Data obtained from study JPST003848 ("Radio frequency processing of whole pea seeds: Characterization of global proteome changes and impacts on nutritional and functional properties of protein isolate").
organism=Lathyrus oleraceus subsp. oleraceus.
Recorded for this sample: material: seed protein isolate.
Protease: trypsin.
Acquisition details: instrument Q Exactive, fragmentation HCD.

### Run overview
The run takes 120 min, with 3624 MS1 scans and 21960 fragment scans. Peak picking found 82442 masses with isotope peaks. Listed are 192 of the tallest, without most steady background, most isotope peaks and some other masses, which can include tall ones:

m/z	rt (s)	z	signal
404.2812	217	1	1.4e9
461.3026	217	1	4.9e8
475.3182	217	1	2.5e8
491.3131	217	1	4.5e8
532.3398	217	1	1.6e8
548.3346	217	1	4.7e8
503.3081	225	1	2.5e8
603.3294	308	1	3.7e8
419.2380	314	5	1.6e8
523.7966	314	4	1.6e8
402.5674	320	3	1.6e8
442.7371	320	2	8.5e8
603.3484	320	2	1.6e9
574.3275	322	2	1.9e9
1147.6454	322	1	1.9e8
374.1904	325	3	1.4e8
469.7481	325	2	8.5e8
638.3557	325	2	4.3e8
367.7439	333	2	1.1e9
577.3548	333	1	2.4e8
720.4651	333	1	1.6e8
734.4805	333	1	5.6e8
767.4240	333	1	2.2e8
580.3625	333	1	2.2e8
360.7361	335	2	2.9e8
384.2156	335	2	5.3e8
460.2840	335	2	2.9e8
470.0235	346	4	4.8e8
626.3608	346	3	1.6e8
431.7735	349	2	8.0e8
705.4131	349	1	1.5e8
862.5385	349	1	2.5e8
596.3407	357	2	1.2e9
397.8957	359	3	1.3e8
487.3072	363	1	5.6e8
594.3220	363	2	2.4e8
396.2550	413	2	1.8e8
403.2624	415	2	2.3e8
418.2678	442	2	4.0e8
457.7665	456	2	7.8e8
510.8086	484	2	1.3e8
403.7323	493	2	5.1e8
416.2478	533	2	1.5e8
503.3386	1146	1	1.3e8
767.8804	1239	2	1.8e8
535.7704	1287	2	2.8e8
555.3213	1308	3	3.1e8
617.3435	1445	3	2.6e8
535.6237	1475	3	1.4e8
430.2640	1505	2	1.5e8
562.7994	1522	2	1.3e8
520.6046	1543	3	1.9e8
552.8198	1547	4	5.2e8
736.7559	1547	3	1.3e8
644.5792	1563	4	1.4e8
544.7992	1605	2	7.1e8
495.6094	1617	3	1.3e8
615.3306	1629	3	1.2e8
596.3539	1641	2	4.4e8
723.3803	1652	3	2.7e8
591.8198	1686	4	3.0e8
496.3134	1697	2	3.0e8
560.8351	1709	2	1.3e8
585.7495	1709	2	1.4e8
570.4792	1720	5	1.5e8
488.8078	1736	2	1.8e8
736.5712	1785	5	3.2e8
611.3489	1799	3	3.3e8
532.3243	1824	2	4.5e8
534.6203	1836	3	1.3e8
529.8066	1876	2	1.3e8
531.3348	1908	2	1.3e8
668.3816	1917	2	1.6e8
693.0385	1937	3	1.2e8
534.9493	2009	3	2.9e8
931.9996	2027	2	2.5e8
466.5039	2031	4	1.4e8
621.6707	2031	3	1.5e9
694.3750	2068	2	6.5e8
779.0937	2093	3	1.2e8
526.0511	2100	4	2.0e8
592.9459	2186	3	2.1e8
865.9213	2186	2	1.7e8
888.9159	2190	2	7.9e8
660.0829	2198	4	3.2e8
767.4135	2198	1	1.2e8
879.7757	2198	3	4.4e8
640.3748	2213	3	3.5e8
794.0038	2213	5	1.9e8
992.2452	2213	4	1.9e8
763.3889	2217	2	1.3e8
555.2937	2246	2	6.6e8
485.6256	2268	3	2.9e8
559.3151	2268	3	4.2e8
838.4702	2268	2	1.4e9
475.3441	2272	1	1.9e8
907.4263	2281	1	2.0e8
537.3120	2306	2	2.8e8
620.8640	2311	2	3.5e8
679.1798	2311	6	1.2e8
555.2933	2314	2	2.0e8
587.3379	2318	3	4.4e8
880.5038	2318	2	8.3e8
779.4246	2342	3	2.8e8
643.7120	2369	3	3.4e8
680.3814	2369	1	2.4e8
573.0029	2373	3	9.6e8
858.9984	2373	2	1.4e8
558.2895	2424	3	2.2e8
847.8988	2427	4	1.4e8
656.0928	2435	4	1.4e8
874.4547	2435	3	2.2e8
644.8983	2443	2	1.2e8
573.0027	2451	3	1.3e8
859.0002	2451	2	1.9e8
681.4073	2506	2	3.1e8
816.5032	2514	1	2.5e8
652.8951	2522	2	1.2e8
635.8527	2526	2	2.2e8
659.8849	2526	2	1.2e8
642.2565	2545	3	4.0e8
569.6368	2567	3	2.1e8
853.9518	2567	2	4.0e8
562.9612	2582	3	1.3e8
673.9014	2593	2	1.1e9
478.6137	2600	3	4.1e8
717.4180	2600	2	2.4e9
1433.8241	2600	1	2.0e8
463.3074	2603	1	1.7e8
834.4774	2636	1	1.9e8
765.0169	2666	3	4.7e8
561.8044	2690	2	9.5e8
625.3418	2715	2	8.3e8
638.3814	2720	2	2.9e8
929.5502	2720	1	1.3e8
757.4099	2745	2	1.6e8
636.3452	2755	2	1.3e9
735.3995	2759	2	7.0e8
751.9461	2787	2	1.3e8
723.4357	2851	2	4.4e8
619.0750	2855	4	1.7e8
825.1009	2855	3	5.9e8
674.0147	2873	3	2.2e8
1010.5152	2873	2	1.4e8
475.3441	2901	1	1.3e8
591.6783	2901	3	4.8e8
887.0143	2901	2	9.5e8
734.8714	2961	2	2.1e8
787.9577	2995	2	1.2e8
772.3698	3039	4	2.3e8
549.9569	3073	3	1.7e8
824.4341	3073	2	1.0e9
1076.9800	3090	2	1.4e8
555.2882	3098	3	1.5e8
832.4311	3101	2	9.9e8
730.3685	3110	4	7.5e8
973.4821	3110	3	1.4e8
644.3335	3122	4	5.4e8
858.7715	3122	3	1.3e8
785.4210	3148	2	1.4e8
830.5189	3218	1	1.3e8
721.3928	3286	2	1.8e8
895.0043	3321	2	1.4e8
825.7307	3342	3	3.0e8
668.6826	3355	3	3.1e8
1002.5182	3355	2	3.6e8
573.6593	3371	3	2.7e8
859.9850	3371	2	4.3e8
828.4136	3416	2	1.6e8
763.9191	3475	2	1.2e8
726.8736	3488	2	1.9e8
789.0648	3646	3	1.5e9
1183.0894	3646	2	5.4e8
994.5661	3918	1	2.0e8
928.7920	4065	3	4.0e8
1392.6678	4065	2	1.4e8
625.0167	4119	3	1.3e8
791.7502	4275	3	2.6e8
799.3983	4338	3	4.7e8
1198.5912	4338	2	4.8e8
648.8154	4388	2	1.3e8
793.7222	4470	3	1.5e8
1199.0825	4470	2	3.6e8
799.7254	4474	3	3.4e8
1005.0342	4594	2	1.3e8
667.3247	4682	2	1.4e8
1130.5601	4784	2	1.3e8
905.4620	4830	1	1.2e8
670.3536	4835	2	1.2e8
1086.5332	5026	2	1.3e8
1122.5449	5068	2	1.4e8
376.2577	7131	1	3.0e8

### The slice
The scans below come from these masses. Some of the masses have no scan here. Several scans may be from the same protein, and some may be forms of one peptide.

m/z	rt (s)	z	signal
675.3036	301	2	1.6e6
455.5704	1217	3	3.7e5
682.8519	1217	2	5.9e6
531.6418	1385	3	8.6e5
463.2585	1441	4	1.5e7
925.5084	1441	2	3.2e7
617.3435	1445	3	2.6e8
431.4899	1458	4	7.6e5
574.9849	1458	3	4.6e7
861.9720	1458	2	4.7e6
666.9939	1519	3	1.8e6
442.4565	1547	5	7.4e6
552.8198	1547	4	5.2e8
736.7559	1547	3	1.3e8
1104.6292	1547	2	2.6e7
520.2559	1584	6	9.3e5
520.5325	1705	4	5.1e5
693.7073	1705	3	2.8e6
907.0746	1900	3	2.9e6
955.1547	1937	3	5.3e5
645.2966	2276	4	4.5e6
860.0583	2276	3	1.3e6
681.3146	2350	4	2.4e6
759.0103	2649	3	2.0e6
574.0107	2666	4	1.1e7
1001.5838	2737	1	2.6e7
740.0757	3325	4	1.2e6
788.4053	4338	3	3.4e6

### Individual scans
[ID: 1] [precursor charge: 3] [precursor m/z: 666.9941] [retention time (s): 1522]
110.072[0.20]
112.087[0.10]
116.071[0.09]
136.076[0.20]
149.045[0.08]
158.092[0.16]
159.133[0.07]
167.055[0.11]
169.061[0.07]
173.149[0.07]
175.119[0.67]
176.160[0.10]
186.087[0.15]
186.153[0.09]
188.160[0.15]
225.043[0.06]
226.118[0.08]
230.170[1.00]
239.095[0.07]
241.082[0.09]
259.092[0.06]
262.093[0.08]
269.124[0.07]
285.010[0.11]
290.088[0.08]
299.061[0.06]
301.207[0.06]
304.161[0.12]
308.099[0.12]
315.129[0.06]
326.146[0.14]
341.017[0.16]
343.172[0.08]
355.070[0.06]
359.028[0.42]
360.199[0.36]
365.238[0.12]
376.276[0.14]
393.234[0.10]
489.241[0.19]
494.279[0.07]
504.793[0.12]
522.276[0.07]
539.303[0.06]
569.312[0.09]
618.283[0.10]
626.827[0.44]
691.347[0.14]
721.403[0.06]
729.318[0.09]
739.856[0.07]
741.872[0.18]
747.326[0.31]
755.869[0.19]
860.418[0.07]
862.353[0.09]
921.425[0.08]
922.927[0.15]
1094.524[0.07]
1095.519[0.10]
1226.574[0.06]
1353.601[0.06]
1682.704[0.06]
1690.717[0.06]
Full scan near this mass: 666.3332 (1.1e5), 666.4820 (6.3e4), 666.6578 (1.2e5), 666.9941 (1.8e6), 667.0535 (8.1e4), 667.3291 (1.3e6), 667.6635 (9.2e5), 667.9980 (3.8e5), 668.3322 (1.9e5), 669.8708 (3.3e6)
First choice: [+229.1629]-YEK[+229.1629]EEDEEEGQR (confident, 99%)
Source protein: Convicilin (cvc, Q9M3X6)
Interpreted peaks: 230.170 -> whole tag | 175.119 -> y1 | 626.827 -> b6^2+ | 360.199 -> y3 | 747.326 -> y6 | 136.076 -> imm Y | 489.241 -> y4 | 755.869 -> b8^2+ | 158.092 -> y1-NH3 | 186.087 -> GQ internal | 691.347 -> b7^2+ | 365.238 -> a1 | 504.793 -> b4^2+ | 618.283 -> y5 | 393.234 -> b1 | 112.087 -> imm R-NH3 | 569.312 -> b5^2+ | 241.082 -> EE-H2O internal | 862.353 -> y7 | 729.318 -> y6-H2O | 343.172 -> y3-NH3 | 494.279 -> a2 | 522.276 -> b2 | 259.092 -> EE internal | 315.129 -> EGQ internal

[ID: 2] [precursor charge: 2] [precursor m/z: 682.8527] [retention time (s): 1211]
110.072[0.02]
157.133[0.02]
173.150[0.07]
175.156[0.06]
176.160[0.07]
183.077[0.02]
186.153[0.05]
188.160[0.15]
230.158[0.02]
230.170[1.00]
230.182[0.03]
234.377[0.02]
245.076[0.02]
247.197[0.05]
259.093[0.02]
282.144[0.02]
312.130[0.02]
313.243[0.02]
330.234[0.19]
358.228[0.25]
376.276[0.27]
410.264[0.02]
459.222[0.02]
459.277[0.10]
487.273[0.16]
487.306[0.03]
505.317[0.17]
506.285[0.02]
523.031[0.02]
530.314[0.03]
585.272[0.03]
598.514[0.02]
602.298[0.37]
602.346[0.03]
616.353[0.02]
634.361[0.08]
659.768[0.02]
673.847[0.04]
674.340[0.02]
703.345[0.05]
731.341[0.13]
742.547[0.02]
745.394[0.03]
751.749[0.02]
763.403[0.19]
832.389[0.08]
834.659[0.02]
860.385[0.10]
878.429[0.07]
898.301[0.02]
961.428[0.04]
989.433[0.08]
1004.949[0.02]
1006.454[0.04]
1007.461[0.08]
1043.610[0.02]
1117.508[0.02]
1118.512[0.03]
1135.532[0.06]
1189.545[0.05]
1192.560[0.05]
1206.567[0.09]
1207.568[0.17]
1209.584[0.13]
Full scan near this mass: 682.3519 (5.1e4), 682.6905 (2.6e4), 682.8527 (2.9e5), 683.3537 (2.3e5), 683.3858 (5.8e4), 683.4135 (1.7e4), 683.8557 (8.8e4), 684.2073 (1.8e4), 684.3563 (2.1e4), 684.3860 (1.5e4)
First choice: [+229.1629]-QEDEEEK[+229.1629] (confident, 99%)
Source protein: Convicilin (cvc, Q9M3X6)
Interpreted peaks: 230.170 -> whole tag | 602.298 -> b3 | 376.276 -> y1 | 358.228 -> b1 | 330.234 -> a1 | 763.403 -> y4 | 505.317 -> y2 | 487.273 -> b2 | 731.341 -> b4 | 860.385 -> b5 | 459.277 -> a2 | 634.361 -> y3 | 989.433 -> b6 | 832.389 -> a5 | 878.429 -> y5 | 703.345 -> a4 | 673.847 -> p-H2O^2+ | 961.428 -> a6 | 585.272 -> b3-NH3 | 745.394 -> y4-H2O | 487.306 -> y2-H2O | 245.076 -> ED internal | 616.353 -> y3-H2O | 259.093 -> EE internal | 674.340 -> p-NH3^2+

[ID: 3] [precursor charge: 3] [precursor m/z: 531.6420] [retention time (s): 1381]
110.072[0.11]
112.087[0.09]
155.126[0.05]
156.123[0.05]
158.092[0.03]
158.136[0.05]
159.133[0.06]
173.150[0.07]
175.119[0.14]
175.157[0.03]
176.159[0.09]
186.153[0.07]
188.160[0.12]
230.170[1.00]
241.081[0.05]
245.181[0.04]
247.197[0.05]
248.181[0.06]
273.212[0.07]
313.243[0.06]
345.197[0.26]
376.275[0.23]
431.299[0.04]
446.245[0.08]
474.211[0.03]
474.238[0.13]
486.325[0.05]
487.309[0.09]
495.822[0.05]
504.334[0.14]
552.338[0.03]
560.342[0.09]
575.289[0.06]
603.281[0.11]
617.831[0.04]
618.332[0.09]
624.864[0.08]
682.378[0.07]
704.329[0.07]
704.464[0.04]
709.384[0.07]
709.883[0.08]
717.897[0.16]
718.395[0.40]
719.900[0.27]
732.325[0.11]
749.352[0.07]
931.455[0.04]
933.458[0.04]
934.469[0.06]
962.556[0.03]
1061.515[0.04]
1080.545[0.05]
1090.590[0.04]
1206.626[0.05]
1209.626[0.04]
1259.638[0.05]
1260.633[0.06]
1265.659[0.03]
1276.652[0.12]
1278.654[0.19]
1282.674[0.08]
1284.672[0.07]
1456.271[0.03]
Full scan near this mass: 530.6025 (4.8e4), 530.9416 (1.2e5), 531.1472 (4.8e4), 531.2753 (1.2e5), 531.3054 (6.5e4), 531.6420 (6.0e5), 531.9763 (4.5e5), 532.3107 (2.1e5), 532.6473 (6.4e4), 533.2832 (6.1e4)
First choice: [+229.1629]-DEEEK[+229.1629]QK[+229.1629] (confident, 99%)
Source protein: Convicilin (cvc, Q9M3X6)
Interpreted peaks: 230.170 -> whole tag | 345.197 -> b1 | 376.275 -> y1 | 504.334 -> y2 | 474.238 -> b2 | 603.281 -> b3 | 732.325 -> b4 | 560.342 -> y5^2+ | 487.309 -> y2-NH3 | 446.245 -> a2 | 624.864 -> y6^2+ | 704.329 -> a4 | 575.289 -> a3 | 486.325 -> y2-H2O | 495.822 -> y4^2+ | 431.299 -> y3^2+

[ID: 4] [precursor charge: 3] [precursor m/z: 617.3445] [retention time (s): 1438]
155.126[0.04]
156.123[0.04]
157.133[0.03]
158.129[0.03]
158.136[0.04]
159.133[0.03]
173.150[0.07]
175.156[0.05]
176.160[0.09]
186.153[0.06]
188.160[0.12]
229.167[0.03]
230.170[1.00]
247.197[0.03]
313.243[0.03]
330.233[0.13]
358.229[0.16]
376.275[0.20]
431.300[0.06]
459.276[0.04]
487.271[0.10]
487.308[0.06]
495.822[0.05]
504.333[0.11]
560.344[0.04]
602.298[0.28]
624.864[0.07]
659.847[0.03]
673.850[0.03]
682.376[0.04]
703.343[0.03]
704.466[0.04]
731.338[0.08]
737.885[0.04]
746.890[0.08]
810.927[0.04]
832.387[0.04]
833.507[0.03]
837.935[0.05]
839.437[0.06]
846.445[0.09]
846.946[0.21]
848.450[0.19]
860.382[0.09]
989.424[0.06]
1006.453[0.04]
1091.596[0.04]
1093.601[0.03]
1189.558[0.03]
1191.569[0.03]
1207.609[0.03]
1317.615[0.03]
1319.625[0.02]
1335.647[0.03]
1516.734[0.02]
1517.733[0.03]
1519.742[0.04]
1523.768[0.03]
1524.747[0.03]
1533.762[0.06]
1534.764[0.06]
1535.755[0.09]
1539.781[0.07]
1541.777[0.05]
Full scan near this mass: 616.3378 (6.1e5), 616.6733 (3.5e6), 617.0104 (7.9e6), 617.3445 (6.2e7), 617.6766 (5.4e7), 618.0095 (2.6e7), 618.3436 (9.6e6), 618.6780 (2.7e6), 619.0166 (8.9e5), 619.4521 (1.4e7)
Compared with scan 3, this peptide measures about 257.11 Da heavier. The peaks in common include scan 3's y1, y2, y3^2+, y4^2+, y5^2+ and y6^2+. Moved by the same mass: scan 3's b1 to 602.298 (b3 here), b2 to 731.338 (b4 here), b3 to 860.382 (b5 here), b4 to 989.424 (b6 here).
First choice: [+229.1629]-QEDEEEK[+229.1629]QK[+229.1629] (confident, 99%)
Source protein: Convicilin (cvc, Q9M3X6)
Interpreted peaks: 230.170 -> whole tag | 602.298 -> b3 | 376.275 -> y1 | 358.229 -> b1 | 330.233 -> a1 | 504.333 -> y2 | 487.271 -> b2 | 860.382 -> b5 | 731.338 -> b4 | 624.864 -> y6^2+ | 989.424 -> b6 | 487.308 -> y2-NH3 | 431.300 -> y3^2+ | 495.822 -> y4^2+ | 459.276 -> a2 | 682.376 -> y7^2+ | 560.344 -> y5^2+ | 832.387 -> a5 | 703.343 -> a4 | 673.850 -> b7^2+

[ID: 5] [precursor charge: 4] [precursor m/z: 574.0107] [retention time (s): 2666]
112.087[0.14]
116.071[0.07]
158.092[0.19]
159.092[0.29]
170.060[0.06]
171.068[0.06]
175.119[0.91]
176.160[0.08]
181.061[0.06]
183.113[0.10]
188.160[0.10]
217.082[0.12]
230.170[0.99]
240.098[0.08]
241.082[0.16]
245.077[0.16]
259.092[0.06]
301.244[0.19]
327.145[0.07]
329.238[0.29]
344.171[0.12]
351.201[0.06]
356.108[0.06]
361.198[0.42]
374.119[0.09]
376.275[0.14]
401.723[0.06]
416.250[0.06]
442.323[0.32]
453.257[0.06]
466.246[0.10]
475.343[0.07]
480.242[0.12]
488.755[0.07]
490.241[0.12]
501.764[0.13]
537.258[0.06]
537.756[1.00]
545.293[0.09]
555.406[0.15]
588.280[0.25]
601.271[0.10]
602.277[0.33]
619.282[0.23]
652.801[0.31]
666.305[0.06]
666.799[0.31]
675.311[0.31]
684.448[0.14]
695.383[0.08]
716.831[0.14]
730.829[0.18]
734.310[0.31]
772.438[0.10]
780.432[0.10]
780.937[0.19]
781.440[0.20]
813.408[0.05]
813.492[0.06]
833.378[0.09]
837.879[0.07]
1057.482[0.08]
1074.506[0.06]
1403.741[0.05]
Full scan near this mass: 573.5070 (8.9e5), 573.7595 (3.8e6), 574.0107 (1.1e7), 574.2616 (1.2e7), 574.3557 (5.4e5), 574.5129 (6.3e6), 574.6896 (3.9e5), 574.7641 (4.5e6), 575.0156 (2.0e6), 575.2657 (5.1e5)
First choice: [+229.1629]-WEREEDEEQVDEEWR (confident, 99%)
Source protein: Convicilin (cvc, Q9M3X6)
Interpreted peaks: 537.756 -> b6^2+ | 230.170 -> whole tag | 175.119 -> y1 | 361.198 -> y2 | 602.277 -> b7^2+ | 734.310 -> y5 | 666.799 -> b8^2+ | 159.092 -> imm W | 619.282 -> y4 | 158.092 -> y1-NH3 | 730.829 -> b9^2+ | 245.077 -> ED internal | 241.082 -> EE-H2O internal | 112.087 -> imm R-NH3 | 490.241 -> y3 | 480.242 -> b5^2+ | 217.082 -> ED-CO internal | 344.171 -> y2-NH3 | 601.271 -> y4-H2O | 833.378 -> y6 | 374.119 -> EED internal | 545.293 -> b2 | 1057.482 -> b6-NH3 | 837.879 -> b11^2+ | 356.108 -> EED-H2O internal | 1074.506 -> b6 | 416.250 -> b1 | 259.092 -> EE internal | 351.201 -> b3^2+ | 813.408 -> b4-NH3

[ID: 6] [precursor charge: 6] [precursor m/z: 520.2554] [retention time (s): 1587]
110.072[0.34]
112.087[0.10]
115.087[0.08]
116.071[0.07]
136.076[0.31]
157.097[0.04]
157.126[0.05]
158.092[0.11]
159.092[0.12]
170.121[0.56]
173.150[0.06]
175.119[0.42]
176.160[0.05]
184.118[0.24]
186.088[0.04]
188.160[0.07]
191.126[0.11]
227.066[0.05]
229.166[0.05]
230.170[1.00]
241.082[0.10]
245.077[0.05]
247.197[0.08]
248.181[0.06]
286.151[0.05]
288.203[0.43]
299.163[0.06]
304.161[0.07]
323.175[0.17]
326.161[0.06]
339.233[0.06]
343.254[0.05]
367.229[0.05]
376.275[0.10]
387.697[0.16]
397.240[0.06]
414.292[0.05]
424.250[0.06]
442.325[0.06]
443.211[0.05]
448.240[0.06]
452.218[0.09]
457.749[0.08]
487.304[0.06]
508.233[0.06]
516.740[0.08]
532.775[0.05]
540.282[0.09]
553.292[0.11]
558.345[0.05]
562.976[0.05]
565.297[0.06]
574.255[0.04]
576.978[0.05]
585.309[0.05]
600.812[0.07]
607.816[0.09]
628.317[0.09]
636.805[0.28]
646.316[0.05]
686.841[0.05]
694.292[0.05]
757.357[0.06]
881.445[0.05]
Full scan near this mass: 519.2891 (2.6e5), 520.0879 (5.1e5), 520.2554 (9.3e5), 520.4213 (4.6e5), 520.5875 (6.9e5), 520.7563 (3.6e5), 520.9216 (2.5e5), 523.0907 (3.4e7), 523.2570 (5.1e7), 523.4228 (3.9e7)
First choice: unknown

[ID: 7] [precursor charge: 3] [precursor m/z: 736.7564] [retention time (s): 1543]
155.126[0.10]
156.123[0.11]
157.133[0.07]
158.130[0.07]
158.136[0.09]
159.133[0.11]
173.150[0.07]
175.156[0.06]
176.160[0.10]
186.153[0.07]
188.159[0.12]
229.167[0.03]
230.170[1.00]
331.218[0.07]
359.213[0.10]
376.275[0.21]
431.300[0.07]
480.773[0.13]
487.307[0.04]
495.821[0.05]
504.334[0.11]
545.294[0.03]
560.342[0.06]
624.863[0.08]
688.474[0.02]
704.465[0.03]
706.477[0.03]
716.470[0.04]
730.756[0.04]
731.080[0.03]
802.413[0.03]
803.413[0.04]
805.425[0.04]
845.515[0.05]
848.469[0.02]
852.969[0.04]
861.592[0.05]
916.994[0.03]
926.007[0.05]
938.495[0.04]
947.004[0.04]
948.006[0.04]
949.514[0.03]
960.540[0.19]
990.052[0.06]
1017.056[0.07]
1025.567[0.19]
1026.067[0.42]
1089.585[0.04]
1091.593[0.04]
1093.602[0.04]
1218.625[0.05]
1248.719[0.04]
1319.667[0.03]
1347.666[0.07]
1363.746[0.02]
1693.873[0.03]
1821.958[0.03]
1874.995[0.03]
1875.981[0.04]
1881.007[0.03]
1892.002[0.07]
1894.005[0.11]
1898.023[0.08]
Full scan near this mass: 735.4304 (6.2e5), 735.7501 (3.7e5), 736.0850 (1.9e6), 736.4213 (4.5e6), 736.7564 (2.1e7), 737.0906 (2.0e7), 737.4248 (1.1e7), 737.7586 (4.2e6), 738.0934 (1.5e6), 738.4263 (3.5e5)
Compared with scan 3, the neutral mass is about 615.34 Da heavier. Shared peaks include that scan's y1, y2, y3^2+, y4^2+, y5^2+ and y6^2+. Shifted by that mass: that scan's b1 to 960.540 (b4 here), b2 to 1089.585 (b5 here), b3 to 1218.625 (b6 here), b4 to 1347.666 (b7 here).
First choice: [+229.1629]-EK[+229.1629]EDEEEK[+229.1629]QK[+229.1629] (confident, 99%)
Source protein: Convicilin (cvc, Q9M3X6)
Interpreted peaks: 230.170 -> whole tag | 376.275 -> y1 | 960.540 -> b4 | 480.773 -> b4^2+ | 504.334 -> y2 | 359.213 -> b1 | 624.863 -> y6^2+ | 431.300 -> y3^2+ | 331.218 -> a1 | 1347.666 -> b7 | 560.342 -> y5^2+ | 861.592 -> y3 | 1218.625 -> b6 | 495.821 -> y4^2+ | 845.515 -> b3 | 1248.719 -> y6 | 1089.585 -> b5 | 487.307 -> y2-NH3 | 716.470 -> b2 | 852.969 -> b8^2+ | 730.756 -> p-H2O^3+ | 916.994 -> b9^2+ | 1319.667 -> a7 | 545.294 -> b5^2+ | 731.080 -> p-NH3^3+ | 688.474 -> a2 | 1363.746 -> y7

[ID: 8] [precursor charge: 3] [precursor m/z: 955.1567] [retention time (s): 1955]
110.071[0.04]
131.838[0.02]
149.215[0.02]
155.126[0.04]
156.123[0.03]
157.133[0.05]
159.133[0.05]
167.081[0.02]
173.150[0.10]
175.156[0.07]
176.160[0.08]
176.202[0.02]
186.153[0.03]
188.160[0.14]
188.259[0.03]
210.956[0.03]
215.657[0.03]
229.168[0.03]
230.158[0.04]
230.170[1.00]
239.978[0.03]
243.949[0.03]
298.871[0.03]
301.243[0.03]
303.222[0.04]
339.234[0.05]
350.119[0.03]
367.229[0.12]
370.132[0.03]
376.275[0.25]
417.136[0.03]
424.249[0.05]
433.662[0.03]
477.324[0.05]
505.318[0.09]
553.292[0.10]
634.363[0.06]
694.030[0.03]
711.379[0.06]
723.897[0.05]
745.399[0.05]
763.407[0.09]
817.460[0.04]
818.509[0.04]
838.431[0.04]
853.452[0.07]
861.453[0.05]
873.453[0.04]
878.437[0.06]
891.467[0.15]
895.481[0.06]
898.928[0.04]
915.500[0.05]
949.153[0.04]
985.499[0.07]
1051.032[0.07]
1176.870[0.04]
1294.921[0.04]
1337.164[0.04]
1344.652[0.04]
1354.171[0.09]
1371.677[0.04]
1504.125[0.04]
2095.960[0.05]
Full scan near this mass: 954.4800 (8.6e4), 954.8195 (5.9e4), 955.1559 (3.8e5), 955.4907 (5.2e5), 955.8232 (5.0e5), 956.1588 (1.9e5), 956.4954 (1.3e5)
Relative to scan 2, the neutral mass is about 1498.76 Da heavier. Shared peaks include scan 2's y1, y2, y3, y4 and y5.
First choice: [+229.1629]-HGEWRPSYEK[+229.1629]QEDEEEK[+229.1629] (confident, 99%)
Source protein: Convicilin (cvc, Q9M3X6)
Interpreted peaks: 230.170 -> whole tag | 376.275 -> y1 | 367.229 -> b1 | 553.292 -> b3 | 763.407 -> y4 | 505.318 -> y2 | 1051.032 -> b13^2+ | 895.481 -> b5 | 634.363 -> y3 | 878.437 -> y5 | 339.234 -> a1 | 424.249 -> b2 | 745.399 -> y4-H2O | 949.153 -> p-H2O^3+ | 1371.677 -> b9 | 110.071 -> imm H

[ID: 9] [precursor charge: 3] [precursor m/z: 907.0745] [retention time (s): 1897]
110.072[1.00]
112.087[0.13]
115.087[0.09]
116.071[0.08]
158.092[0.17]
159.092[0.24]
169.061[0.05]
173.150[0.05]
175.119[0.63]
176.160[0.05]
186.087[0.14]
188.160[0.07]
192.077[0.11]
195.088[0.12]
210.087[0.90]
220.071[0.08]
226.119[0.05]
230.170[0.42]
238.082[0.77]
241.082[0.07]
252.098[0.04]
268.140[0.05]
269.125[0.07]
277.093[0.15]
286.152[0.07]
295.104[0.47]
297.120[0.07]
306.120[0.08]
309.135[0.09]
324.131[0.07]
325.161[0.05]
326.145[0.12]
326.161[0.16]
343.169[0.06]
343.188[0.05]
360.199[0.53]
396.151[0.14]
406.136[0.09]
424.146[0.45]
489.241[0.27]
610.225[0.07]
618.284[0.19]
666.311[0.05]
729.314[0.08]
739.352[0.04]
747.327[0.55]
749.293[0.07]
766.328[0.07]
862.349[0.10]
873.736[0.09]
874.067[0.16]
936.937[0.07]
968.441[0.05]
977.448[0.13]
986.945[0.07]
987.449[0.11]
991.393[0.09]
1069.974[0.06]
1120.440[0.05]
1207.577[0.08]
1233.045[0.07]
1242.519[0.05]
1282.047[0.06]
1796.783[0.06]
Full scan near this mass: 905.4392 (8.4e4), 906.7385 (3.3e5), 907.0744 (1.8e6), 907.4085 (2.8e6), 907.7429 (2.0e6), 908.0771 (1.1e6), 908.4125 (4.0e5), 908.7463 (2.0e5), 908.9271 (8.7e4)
First choice: [+229.1629]-HGEWRPSYEK[+100.0160]EEDEEEGQR (possible, 40%)
Source protein: Convicilin (cvc, Q9M3X6), if the peptide is right
Interpreted peaks: 110.072 -> imm H | 175.119 -> y1 | 747.327 -> y6 | 360.199 -> y3 | 230.170 -> whole tag | 489.241 -> y4 | 159.092 -> imm W | 618.284 -> y5 | 158.092 -> y1-NH3 | 112.087 -> imm R-NH3 | 987.449 -> b13^2+ isotope | 862.349 -> y7 | 991.393 -> y8 | 729.314 -> y6-H2O | 986.945 -> b13^2+ | 286.152 -> y2-NH3 | 343.169 -> y3-NH3 | 1120.440 -> y9

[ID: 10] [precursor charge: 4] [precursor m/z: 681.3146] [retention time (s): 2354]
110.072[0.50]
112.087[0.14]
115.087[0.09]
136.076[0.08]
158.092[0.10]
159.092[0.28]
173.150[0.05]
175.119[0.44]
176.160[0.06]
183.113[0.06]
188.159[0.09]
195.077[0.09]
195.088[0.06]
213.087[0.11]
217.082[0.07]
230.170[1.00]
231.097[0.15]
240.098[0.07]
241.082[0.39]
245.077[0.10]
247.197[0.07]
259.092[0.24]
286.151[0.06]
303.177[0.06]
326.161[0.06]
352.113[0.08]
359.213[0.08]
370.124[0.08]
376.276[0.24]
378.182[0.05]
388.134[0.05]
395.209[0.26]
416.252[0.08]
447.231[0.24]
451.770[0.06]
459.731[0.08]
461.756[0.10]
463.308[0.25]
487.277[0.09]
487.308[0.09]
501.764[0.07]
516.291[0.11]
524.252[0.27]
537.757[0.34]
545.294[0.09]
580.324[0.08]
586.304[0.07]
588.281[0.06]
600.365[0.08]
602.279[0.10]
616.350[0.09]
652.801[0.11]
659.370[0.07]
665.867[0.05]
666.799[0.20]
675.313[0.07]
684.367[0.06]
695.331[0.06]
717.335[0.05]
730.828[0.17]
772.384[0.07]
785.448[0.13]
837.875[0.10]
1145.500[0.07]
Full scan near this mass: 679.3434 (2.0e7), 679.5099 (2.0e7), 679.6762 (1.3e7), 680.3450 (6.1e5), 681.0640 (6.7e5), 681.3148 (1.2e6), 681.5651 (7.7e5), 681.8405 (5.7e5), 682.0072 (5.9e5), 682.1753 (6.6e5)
First choice: [+229.1629]-WEREEDEEQVDEEWRGSQR picked at isotope +1 (confident, 99%)
Source protein: Convicilin (cvc, Q9M3X6)
Interpreted peaks: 230.170 -> whole tag | 175.119 -> y1 | 537.757 -> b6^2+ | 159.092 -> imm W | 524.252 -> y8^2+ | 395.209 -> y6^2+ | 447.231 -> y4 | 666.799 -> b8^2+ | 730.828 -> b9^2+ | 112.087 -> imm R-NH3 | 837.875 -> b11^2+ | 602.279 -> b7^2+ | 158.092 -> y1-NH3 | 545.294 -> b2 | 459.731 -> y7^2+ | 416.252 -> b1 | 772.384 -> y6-NH3 | 586.304 -> y5-NH3 | 1145.500 -> y9-NH3 | 303.177 -> y2 | 286.151 -> y2-NH3 | 684.367 -> b3-NH3 | 695.331 -> y11^2+

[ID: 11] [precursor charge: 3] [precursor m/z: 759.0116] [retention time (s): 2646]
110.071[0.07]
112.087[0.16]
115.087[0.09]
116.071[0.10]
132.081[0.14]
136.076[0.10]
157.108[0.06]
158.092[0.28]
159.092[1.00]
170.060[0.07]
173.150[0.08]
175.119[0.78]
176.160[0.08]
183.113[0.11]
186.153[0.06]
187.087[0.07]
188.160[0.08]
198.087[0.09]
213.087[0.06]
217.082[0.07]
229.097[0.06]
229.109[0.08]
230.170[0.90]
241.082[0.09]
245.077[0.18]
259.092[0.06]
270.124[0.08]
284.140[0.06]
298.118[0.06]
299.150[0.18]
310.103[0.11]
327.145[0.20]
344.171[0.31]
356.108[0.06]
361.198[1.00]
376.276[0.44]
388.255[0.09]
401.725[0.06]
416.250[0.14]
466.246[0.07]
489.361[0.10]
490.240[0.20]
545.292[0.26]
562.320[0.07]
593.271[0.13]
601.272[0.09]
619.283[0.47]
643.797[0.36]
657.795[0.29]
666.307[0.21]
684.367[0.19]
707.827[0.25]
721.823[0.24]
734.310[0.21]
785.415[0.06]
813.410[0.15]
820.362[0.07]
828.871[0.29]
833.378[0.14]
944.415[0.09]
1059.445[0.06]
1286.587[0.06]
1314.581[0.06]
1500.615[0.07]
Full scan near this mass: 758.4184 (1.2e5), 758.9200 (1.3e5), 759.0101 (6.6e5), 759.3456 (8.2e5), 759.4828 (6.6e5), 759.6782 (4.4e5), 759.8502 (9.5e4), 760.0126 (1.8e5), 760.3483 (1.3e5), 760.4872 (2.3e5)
First choice: [+229.1629]-WEREED[-18.0106]EEQVDEEWR (possible, 50%); alternatively [+229.1629]-WEREE[-18.0106]DEEQVDEEWR (unlikely, 20%); alternatively [+229.1629]-WEREEDE[-18.0106]EQVDEEWR (unlikely, 20%)
Same sequence; the site is what is uncertain.
Source protein: Convicilin (cvc, Q9M3X6)
Interpreted peaks, taking the likeliest candidate: 159.092 -> imm W | 361.198 -> y2 | 230.170 -> whole tag | 175.119 -> y1 | 619.283 -> y4 | 344.171 -> y2-NH3 | 657.795 -> b8^2+ | 828.871 -> b11^2+ | 158.092 -> y1-NH3 | 545.292 -> b2 | 721.823 -> b9^2+ | 734.310 -> y5 | 490.240 -> y3 | 684.367 -> b3-NH3 | 245.077 -> DE internal | 112.087 -> imm R-NH3 | 813.410 -> b4-NH3 | 416.250 -> b1 | 833.378 -> y6 | 593.271 -> b7^2+ | 601.272 -> y4-H2O | 944.415 -> y7-NH3 | 388.255 -> a1 | 241.082 -> EE-H2O internal | 820.362 -> b11-NH3^2+ | 217.082 -> DE-CO internal | 356.108 -> EED[-18.0106] internal | 259.092 -> EE internal | 1314.581 -> b8 | 1286.587 -> a8 | 157.108 -> y1-H2O

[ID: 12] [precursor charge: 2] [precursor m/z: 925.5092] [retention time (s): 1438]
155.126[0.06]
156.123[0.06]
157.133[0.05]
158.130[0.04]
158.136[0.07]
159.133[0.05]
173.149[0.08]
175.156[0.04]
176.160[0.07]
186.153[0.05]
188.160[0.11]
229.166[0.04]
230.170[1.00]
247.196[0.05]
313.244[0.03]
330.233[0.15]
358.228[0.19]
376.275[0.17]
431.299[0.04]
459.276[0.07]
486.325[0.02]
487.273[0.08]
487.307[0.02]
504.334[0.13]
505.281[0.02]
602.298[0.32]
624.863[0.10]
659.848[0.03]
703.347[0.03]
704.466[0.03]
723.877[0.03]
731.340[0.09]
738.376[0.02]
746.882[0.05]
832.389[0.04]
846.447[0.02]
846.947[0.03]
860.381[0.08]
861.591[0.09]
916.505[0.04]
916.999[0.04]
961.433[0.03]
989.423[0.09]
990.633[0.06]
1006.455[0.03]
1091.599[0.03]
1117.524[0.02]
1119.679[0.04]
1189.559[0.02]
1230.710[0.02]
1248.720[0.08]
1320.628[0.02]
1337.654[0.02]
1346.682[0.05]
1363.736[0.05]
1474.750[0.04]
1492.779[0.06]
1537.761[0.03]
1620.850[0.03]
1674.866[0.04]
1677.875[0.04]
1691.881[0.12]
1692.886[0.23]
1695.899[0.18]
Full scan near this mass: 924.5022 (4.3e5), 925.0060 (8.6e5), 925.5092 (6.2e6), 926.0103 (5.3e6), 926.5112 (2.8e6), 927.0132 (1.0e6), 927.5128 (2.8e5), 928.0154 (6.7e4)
The same neutral mass as scan 4, in a different charge state and at about the same time. The peaks in common include that scan's b2, b3, b4, b5, b6, y1, y2 and y6^2+.
First choice: [+229.1629]-QEDEEEK[+229.1629]QK[+229.1629] (confident, 99%)
Source protein: Convicilin (cvc, Q9M3X6)
Interpreted peaks: 230.170 -> whole tag | 602.298 -> b3 | 358.228 -> b1 | 376.275 -> y1 | 330.233 -> a1 | 504.334 -> y2 | 624.863 -> y6^2+ | 731.340 -> b4 | 861.591 -> y3 | 989.423 -> b6 | 1248.720 -> y6 | 487.273 -> b2 | 860.381 -> b5 | 459.276 -> a2 | 1492.779 -> y8 | 990.633 -> y4 | 1363.736 -> y7 | 1346.682 -> b7 | 916.999 -> p-NH3^2+ | 832.389 -> a5 | 1119.679 -> y5 | 1474.750 -> b8 | 916.505 -> p-H2O^2+ | 961.433 -> a6 | 703.347 -> a4 | 486.325 -> y2-H2O | 1230.710 -> y6-H2O | 487.307 -> y2-NH3

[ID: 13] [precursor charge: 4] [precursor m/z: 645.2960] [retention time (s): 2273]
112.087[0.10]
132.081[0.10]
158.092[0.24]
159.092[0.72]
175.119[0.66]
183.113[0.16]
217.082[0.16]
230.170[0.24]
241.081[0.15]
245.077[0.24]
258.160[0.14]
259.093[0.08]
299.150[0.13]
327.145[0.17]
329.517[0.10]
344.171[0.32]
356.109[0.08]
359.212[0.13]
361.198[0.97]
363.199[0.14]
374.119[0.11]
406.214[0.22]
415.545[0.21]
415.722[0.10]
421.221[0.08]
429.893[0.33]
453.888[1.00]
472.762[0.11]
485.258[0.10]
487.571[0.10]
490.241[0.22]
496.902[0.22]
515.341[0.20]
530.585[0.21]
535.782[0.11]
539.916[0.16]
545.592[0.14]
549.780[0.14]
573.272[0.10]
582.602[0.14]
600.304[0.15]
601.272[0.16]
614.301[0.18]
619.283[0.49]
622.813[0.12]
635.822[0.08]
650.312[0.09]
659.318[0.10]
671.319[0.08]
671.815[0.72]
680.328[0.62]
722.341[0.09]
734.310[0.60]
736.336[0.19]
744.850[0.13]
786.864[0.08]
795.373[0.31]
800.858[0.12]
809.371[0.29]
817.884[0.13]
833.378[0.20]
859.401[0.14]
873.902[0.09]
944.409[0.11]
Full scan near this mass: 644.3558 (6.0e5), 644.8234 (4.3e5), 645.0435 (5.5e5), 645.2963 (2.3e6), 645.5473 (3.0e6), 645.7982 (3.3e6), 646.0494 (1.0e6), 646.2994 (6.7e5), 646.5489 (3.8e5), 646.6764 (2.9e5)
Relative to scan 5, this peptide measures about 285.14 Da heavier. Shared peaks include scan 5's y1, y2, y3, y4, y5 and y6. Moved by the same mass, divided by the ion's charge: scan 5's b5^2+ to 622.813 (b7^2+ here), b6^2+ to 680.328 (b8^2+ here), b7^2+ to 744.850 (b9^2+ here), b8^2+ to 809.371 (b10^2+ here).
First choice: [+229.1629]-ERWEREEDEEQVDEEWR (confident, 99%)
Source protein: Convicilin (cvc, Q9M3X6)
Interpreted peaks: 453.888 -> b8^3+ | 361.198 -> y2 | 671.815 -> b8-NH3^2+ | 159.092 -> imm W | 175.119 -> y1 | 680.328 -> b8^2+ | 734.310 -> y5 | 619.283 -> y4 | 344.171 -> y2-NH3 | 809.371 -> b10^2+ | 158.092 -> y1-NH3 | 245.077 -> ED internal | 230.170 -> whole tag | 496.902 -> b9^3+ | 490.241 -> y3 | 415.545 -> b7^3+ | 833.378 -> y6 | 736.336 -> b9-NH3^2+ | 614.301 -> b7-NH3^2+ | 217.082 -> ED-CO internal | 601.272 -> y4-H2O | 539.916 -> b10^3+ | 241.081 -> EE-H2O internal | 258.160 -> b2^2+ | 549.780 -> b6-NH3^2+ | 582.602 -> b11^3+ | 359.212 -> b1 | 744.850 -> b9^2+ | 622.813 -> b7^2+ | 800.858 -> b10-NH3^2+ | 374.119 -> EED internal | 944.409 -> y7-NH3 | 329.517 -> b5^3+ | 485.258 -> b5-NH3^2+ | 112.087 -> imm R-NH3 | 415.722 -> b4^2+ | 356.109 -> EED-H2O internal | 671.319 -> b8-H2O^2+ | 259.093 -> EE internal

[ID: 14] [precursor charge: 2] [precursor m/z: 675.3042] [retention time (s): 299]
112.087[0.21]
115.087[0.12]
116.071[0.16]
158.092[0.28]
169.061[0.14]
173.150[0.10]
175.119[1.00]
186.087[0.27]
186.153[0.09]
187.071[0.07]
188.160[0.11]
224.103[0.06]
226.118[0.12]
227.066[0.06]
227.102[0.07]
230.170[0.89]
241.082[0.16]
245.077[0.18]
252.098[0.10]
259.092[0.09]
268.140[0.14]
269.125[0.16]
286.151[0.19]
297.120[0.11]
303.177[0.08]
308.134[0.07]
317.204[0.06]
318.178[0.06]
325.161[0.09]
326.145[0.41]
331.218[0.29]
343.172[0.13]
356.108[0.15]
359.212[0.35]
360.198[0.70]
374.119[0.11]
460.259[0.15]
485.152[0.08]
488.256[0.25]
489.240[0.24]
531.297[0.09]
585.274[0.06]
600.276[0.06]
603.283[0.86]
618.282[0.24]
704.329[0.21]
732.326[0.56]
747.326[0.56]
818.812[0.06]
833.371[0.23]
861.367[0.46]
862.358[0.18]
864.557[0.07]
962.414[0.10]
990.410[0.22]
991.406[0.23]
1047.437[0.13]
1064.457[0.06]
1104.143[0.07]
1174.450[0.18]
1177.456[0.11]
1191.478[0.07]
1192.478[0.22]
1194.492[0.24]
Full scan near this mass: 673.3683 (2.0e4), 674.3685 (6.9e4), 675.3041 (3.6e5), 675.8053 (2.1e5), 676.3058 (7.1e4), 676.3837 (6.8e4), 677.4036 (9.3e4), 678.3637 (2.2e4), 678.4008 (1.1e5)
Against scan 1, this peptide measures about 649.37 Da lighter. Shared peaks include that scan's y1, y3, y4, y5, y6 and y7.
First choice: [+229.1629]-EEDEEEGQR (confident, 99%)
Source protein: Convicilin (cvc, Q9M3X6)
Interpreted peaks: 175.119 -> y1 | 230.170 -> whole tag | 603.283 -> b3 | 360.198 -> y3 | 747.326 -> y6 | 732.326 -> b4 | 861.367 -> b5 | 359.212 -> b1 | 331.218 -> a1 | 158.092 -> y1-NH3 | 186.087 -> GQ internal | 488.256 -> b2 | 618.282 -> y5 | 489.240 -> y4 | 833.371 -> a5 | 991.406 -> b6 isotope | 990.410 -> b6 | 112.087 -> imm R-NH3 | 704.329 -> a4 | 286.151 -> y2-NH3 | 862.358 -> y7 | 245.077 -> ED internal | 241.082 -> EE-H2O internal | 356.108 -> EDE-H2O internal | 460.259 -> a2 | 169.061 -> EG-H2O internal | 1047.437 -> b7 | 343.172 -> y3-NH3 | 374.119 -> EDE internal | 962.414 -> a6 | 259.092 -> EE internal | 303.177 -> y2 | 187.071 -> EG internal | 585.274 -> b3-H2O | 227.066 -> ED-H2O internal | 600.276 -> y5-H2O

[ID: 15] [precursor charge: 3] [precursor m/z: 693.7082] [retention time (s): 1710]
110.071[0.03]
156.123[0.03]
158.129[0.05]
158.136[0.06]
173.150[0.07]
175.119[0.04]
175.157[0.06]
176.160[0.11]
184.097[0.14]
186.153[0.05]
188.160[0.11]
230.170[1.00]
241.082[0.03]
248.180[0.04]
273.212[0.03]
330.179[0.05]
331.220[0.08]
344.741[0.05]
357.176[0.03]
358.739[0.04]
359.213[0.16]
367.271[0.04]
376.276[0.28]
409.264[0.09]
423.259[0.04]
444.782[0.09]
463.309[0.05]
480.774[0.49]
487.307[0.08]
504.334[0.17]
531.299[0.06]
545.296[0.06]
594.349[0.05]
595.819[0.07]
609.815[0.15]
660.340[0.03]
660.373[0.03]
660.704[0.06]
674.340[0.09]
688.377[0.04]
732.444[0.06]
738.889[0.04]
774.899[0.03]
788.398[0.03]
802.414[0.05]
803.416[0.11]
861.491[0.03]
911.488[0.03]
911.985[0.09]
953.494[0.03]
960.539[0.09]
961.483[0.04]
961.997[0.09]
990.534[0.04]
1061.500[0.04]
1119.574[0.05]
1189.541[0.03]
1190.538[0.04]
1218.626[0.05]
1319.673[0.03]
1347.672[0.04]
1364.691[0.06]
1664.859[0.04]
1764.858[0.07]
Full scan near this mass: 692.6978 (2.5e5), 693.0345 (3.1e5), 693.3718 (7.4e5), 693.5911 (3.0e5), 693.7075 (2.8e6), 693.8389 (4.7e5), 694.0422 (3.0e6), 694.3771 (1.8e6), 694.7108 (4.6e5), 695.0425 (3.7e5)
Against scan 7, the neutral mass is about 129.14 Da lighter. Shared peaks include that scan's b1, b4, b4^2+, b5^2+, b6, b7, y1 and y2. Shifted by that mass, divided by the ion's charge: scan 7's b8^2+ to 788.398, y3 to 732.444, y6 to 1119.574.
First choice: [+229.1629]-EK[+229.1629]EDEEEK[+100.0160]QK[+229.1629] (probable, 90%)
Source protein: Convicilin (cvc, Q9M3X6)
Interpreted peaks: 230.170 -> whole tag | 480.774 -> b4^2+ | 376.276 -> y1 | 504.334 -> y2 | 359.213 -> b1 | 609.815 -> b6^2+ | 674.340 -> b7^2+ | 960.539 -> b4 | 487.307 -> y2-NH3 | 331.220 -> a1 | 732.444 -> y3 | 545.296 -> b5^2+ | 1119.574 -> y6 | 1218.626 -> b6 | 423.259 -> b3^2+ | 1347.672 -> b7 | 990.534 -> y5 | 358.739 -> b2^2+ | 861.491 -> y4 | 1319.673 -> a7 | 788.398 -> b8^2+

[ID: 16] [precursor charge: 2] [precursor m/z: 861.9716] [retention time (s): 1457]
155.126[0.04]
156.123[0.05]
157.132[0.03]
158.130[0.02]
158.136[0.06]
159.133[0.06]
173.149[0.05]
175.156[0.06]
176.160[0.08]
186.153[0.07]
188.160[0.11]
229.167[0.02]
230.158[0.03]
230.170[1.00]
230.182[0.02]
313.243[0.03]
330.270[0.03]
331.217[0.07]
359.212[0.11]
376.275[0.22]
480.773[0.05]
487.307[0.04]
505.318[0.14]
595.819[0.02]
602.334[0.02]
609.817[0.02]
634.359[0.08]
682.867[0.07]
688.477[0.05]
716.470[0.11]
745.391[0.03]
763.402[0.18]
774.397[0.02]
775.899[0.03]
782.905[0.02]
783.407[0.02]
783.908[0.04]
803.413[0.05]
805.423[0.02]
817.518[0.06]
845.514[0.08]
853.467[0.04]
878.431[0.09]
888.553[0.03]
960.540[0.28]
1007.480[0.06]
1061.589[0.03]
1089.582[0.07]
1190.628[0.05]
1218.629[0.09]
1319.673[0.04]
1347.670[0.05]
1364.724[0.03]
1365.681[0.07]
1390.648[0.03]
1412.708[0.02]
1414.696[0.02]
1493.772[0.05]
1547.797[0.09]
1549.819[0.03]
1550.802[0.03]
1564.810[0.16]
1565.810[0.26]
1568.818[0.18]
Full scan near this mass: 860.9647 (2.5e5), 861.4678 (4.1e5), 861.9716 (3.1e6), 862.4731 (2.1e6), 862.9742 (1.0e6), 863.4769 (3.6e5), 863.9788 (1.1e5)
Relative to scan 7, the neutral mass is about 485.32 Da lighter. Recurring here: that scan's b2, b3, b4, b4^2+, b5, b6, b7 and y1. Shifted by that mass: scan 7's y6 to 763.402 (y4 here), y7 to 878.431 (y5 here).
First choice: [+229.1629]-EK[+229.1629]EDEEEK[+229.1629] (confident, 99%)
Source protein: Convicilin (cvc, Q9M3X6)
Interpreted peaks: 230.170 -> whole tag | 960.540 -> b4 | 376.275 -> y1 | 763.402 -> y4 | 505.318 -> y2 | 716.470 -> b2 | 359.212 -> b1 | 878.431 -> y5 | 1218.629 -> b6 | 845.514 -> b3 | 634.359 -> y3 | 1089.582 -> b5 | 331.217 -> a1 | 682.867 -> y7^2+ | 1007.480 -> y6 | 817.518 -> a3 | 1190.628 -> a6 | 1347.670 -> b7 | 480.773 -> b4^2+ | 688.477 -> a2 | 1319.673 -> a7 | 853.467 -> p-NH3^2+ | 487.307 -> y2-H2O | 1061.589 -> a5 | 1364.724 -> y7 | 745.391 -> y4-H2O | 602.334 -> K[+229.1629]ED internal | 609.817 -> b6^2+

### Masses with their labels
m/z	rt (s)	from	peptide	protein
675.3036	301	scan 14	[+229.1629]-EEDEEEGQR	cvc
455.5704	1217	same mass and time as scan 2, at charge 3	[+229.1629]-QEDEEEK[+229.1629]	cvc
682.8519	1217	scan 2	[+229.1629]-QEDEEEK[+229.1629]	cvc
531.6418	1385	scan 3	[+229.1629]-DEEEK[+229.1629]QK[+229.1629]	cvc
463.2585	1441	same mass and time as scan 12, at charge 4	[+229.1629]-QEDEEEK[+229.1629]QK[+229.1629]	cvc
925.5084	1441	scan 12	[+229.1629]-QEDEEEK[+229.1629]QK[+229.1629]	cvc
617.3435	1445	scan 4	[+229.1629]-QEDEEEK[+229.1629]QK[+229.1629]	cvc
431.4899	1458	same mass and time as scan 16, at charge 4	[+229.1629]-EK[+229.1629]EDEEEK[+229.1629]	cvc
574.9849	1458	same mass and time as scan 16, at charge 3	[+229.1629]-EK[+229.1629]EDEEEK[+229.1629]	cvc
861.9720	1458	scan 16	[+229.1629]-EK[+229.1629]EDEEEK[+229.1629]	cvc
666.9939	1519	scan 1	[+229.1629]-YEK[+229.1629]EEDEEEGQR	cvc
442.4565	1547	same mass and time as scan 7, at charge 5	[+229.1629]-EK[+229.1629]EDEEEK[+229.1629]QK[+229.1629]	cvc
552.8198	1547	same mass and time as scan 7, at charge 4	[+229.1629]-EK[+229.1629]EDEEEK[+229.1629]QK[+229.1629]	cvc
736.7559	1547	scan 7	[+229.1629]-EK[+229.1629]EDEEEK[+229.1629]QK[+229.1629]	cvc
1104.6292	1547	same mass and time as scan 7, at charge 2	[+229.1629]-EK[+229.1629]EDEEEK[+229.1629]QK[+229.1629]	cvc
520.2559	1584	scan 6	unknown	-
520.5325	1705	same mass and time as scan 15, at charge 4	[+229.1629]-EK[+229.1629]EDEEEK[+100.0160]QK[+229.1629]	cvc
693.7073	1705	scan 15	[+229.1629]-EK[+229.1629]EDEEEK[+100.0160]QK[+229.1629]	cvc
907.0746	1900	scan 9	[+229.1629]-HGEWRPSYEK[+100.0160]EEDEEEGQR (only a guess)	cvc, if the peptide is right
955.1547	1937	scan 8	[+229.1629]-HGEWRPSYEK[+229.1629]QEDEEEK[+229.1629]	cvc
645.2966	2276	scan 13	[+229.1629]-ERWEREEDEEQVDEEWR	cvc
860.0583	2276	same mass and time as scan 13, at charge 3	[+229.1629]-ERWEREEDEEQVDEEWR	cvc
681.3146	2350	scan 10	[+229.1629]-WEREEDEEQVDEEWRGSQR picked at isotope +1	cvc
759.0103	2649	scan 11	[+229.1629]-WEREED[-18.0106]EEQVDEEWR (site uncertain)	cvc
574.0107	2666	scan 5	[+229.1629]-WEREEDEEQVDEEWR	cvc
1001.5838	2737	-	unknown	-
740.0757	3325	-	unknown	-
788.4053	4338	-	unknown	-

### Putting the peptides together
- Scans 1, 2, 3, 4, 5, 7, 8, 10, 11, 12, 13, 14, 15 and 16: 11 peptides of Convicilin (cvc, Q9M3X6). These scans cover residues 64-75, 89-107, 113-122 and 140-160 of its 613 residues. Scan 9 may belong here too.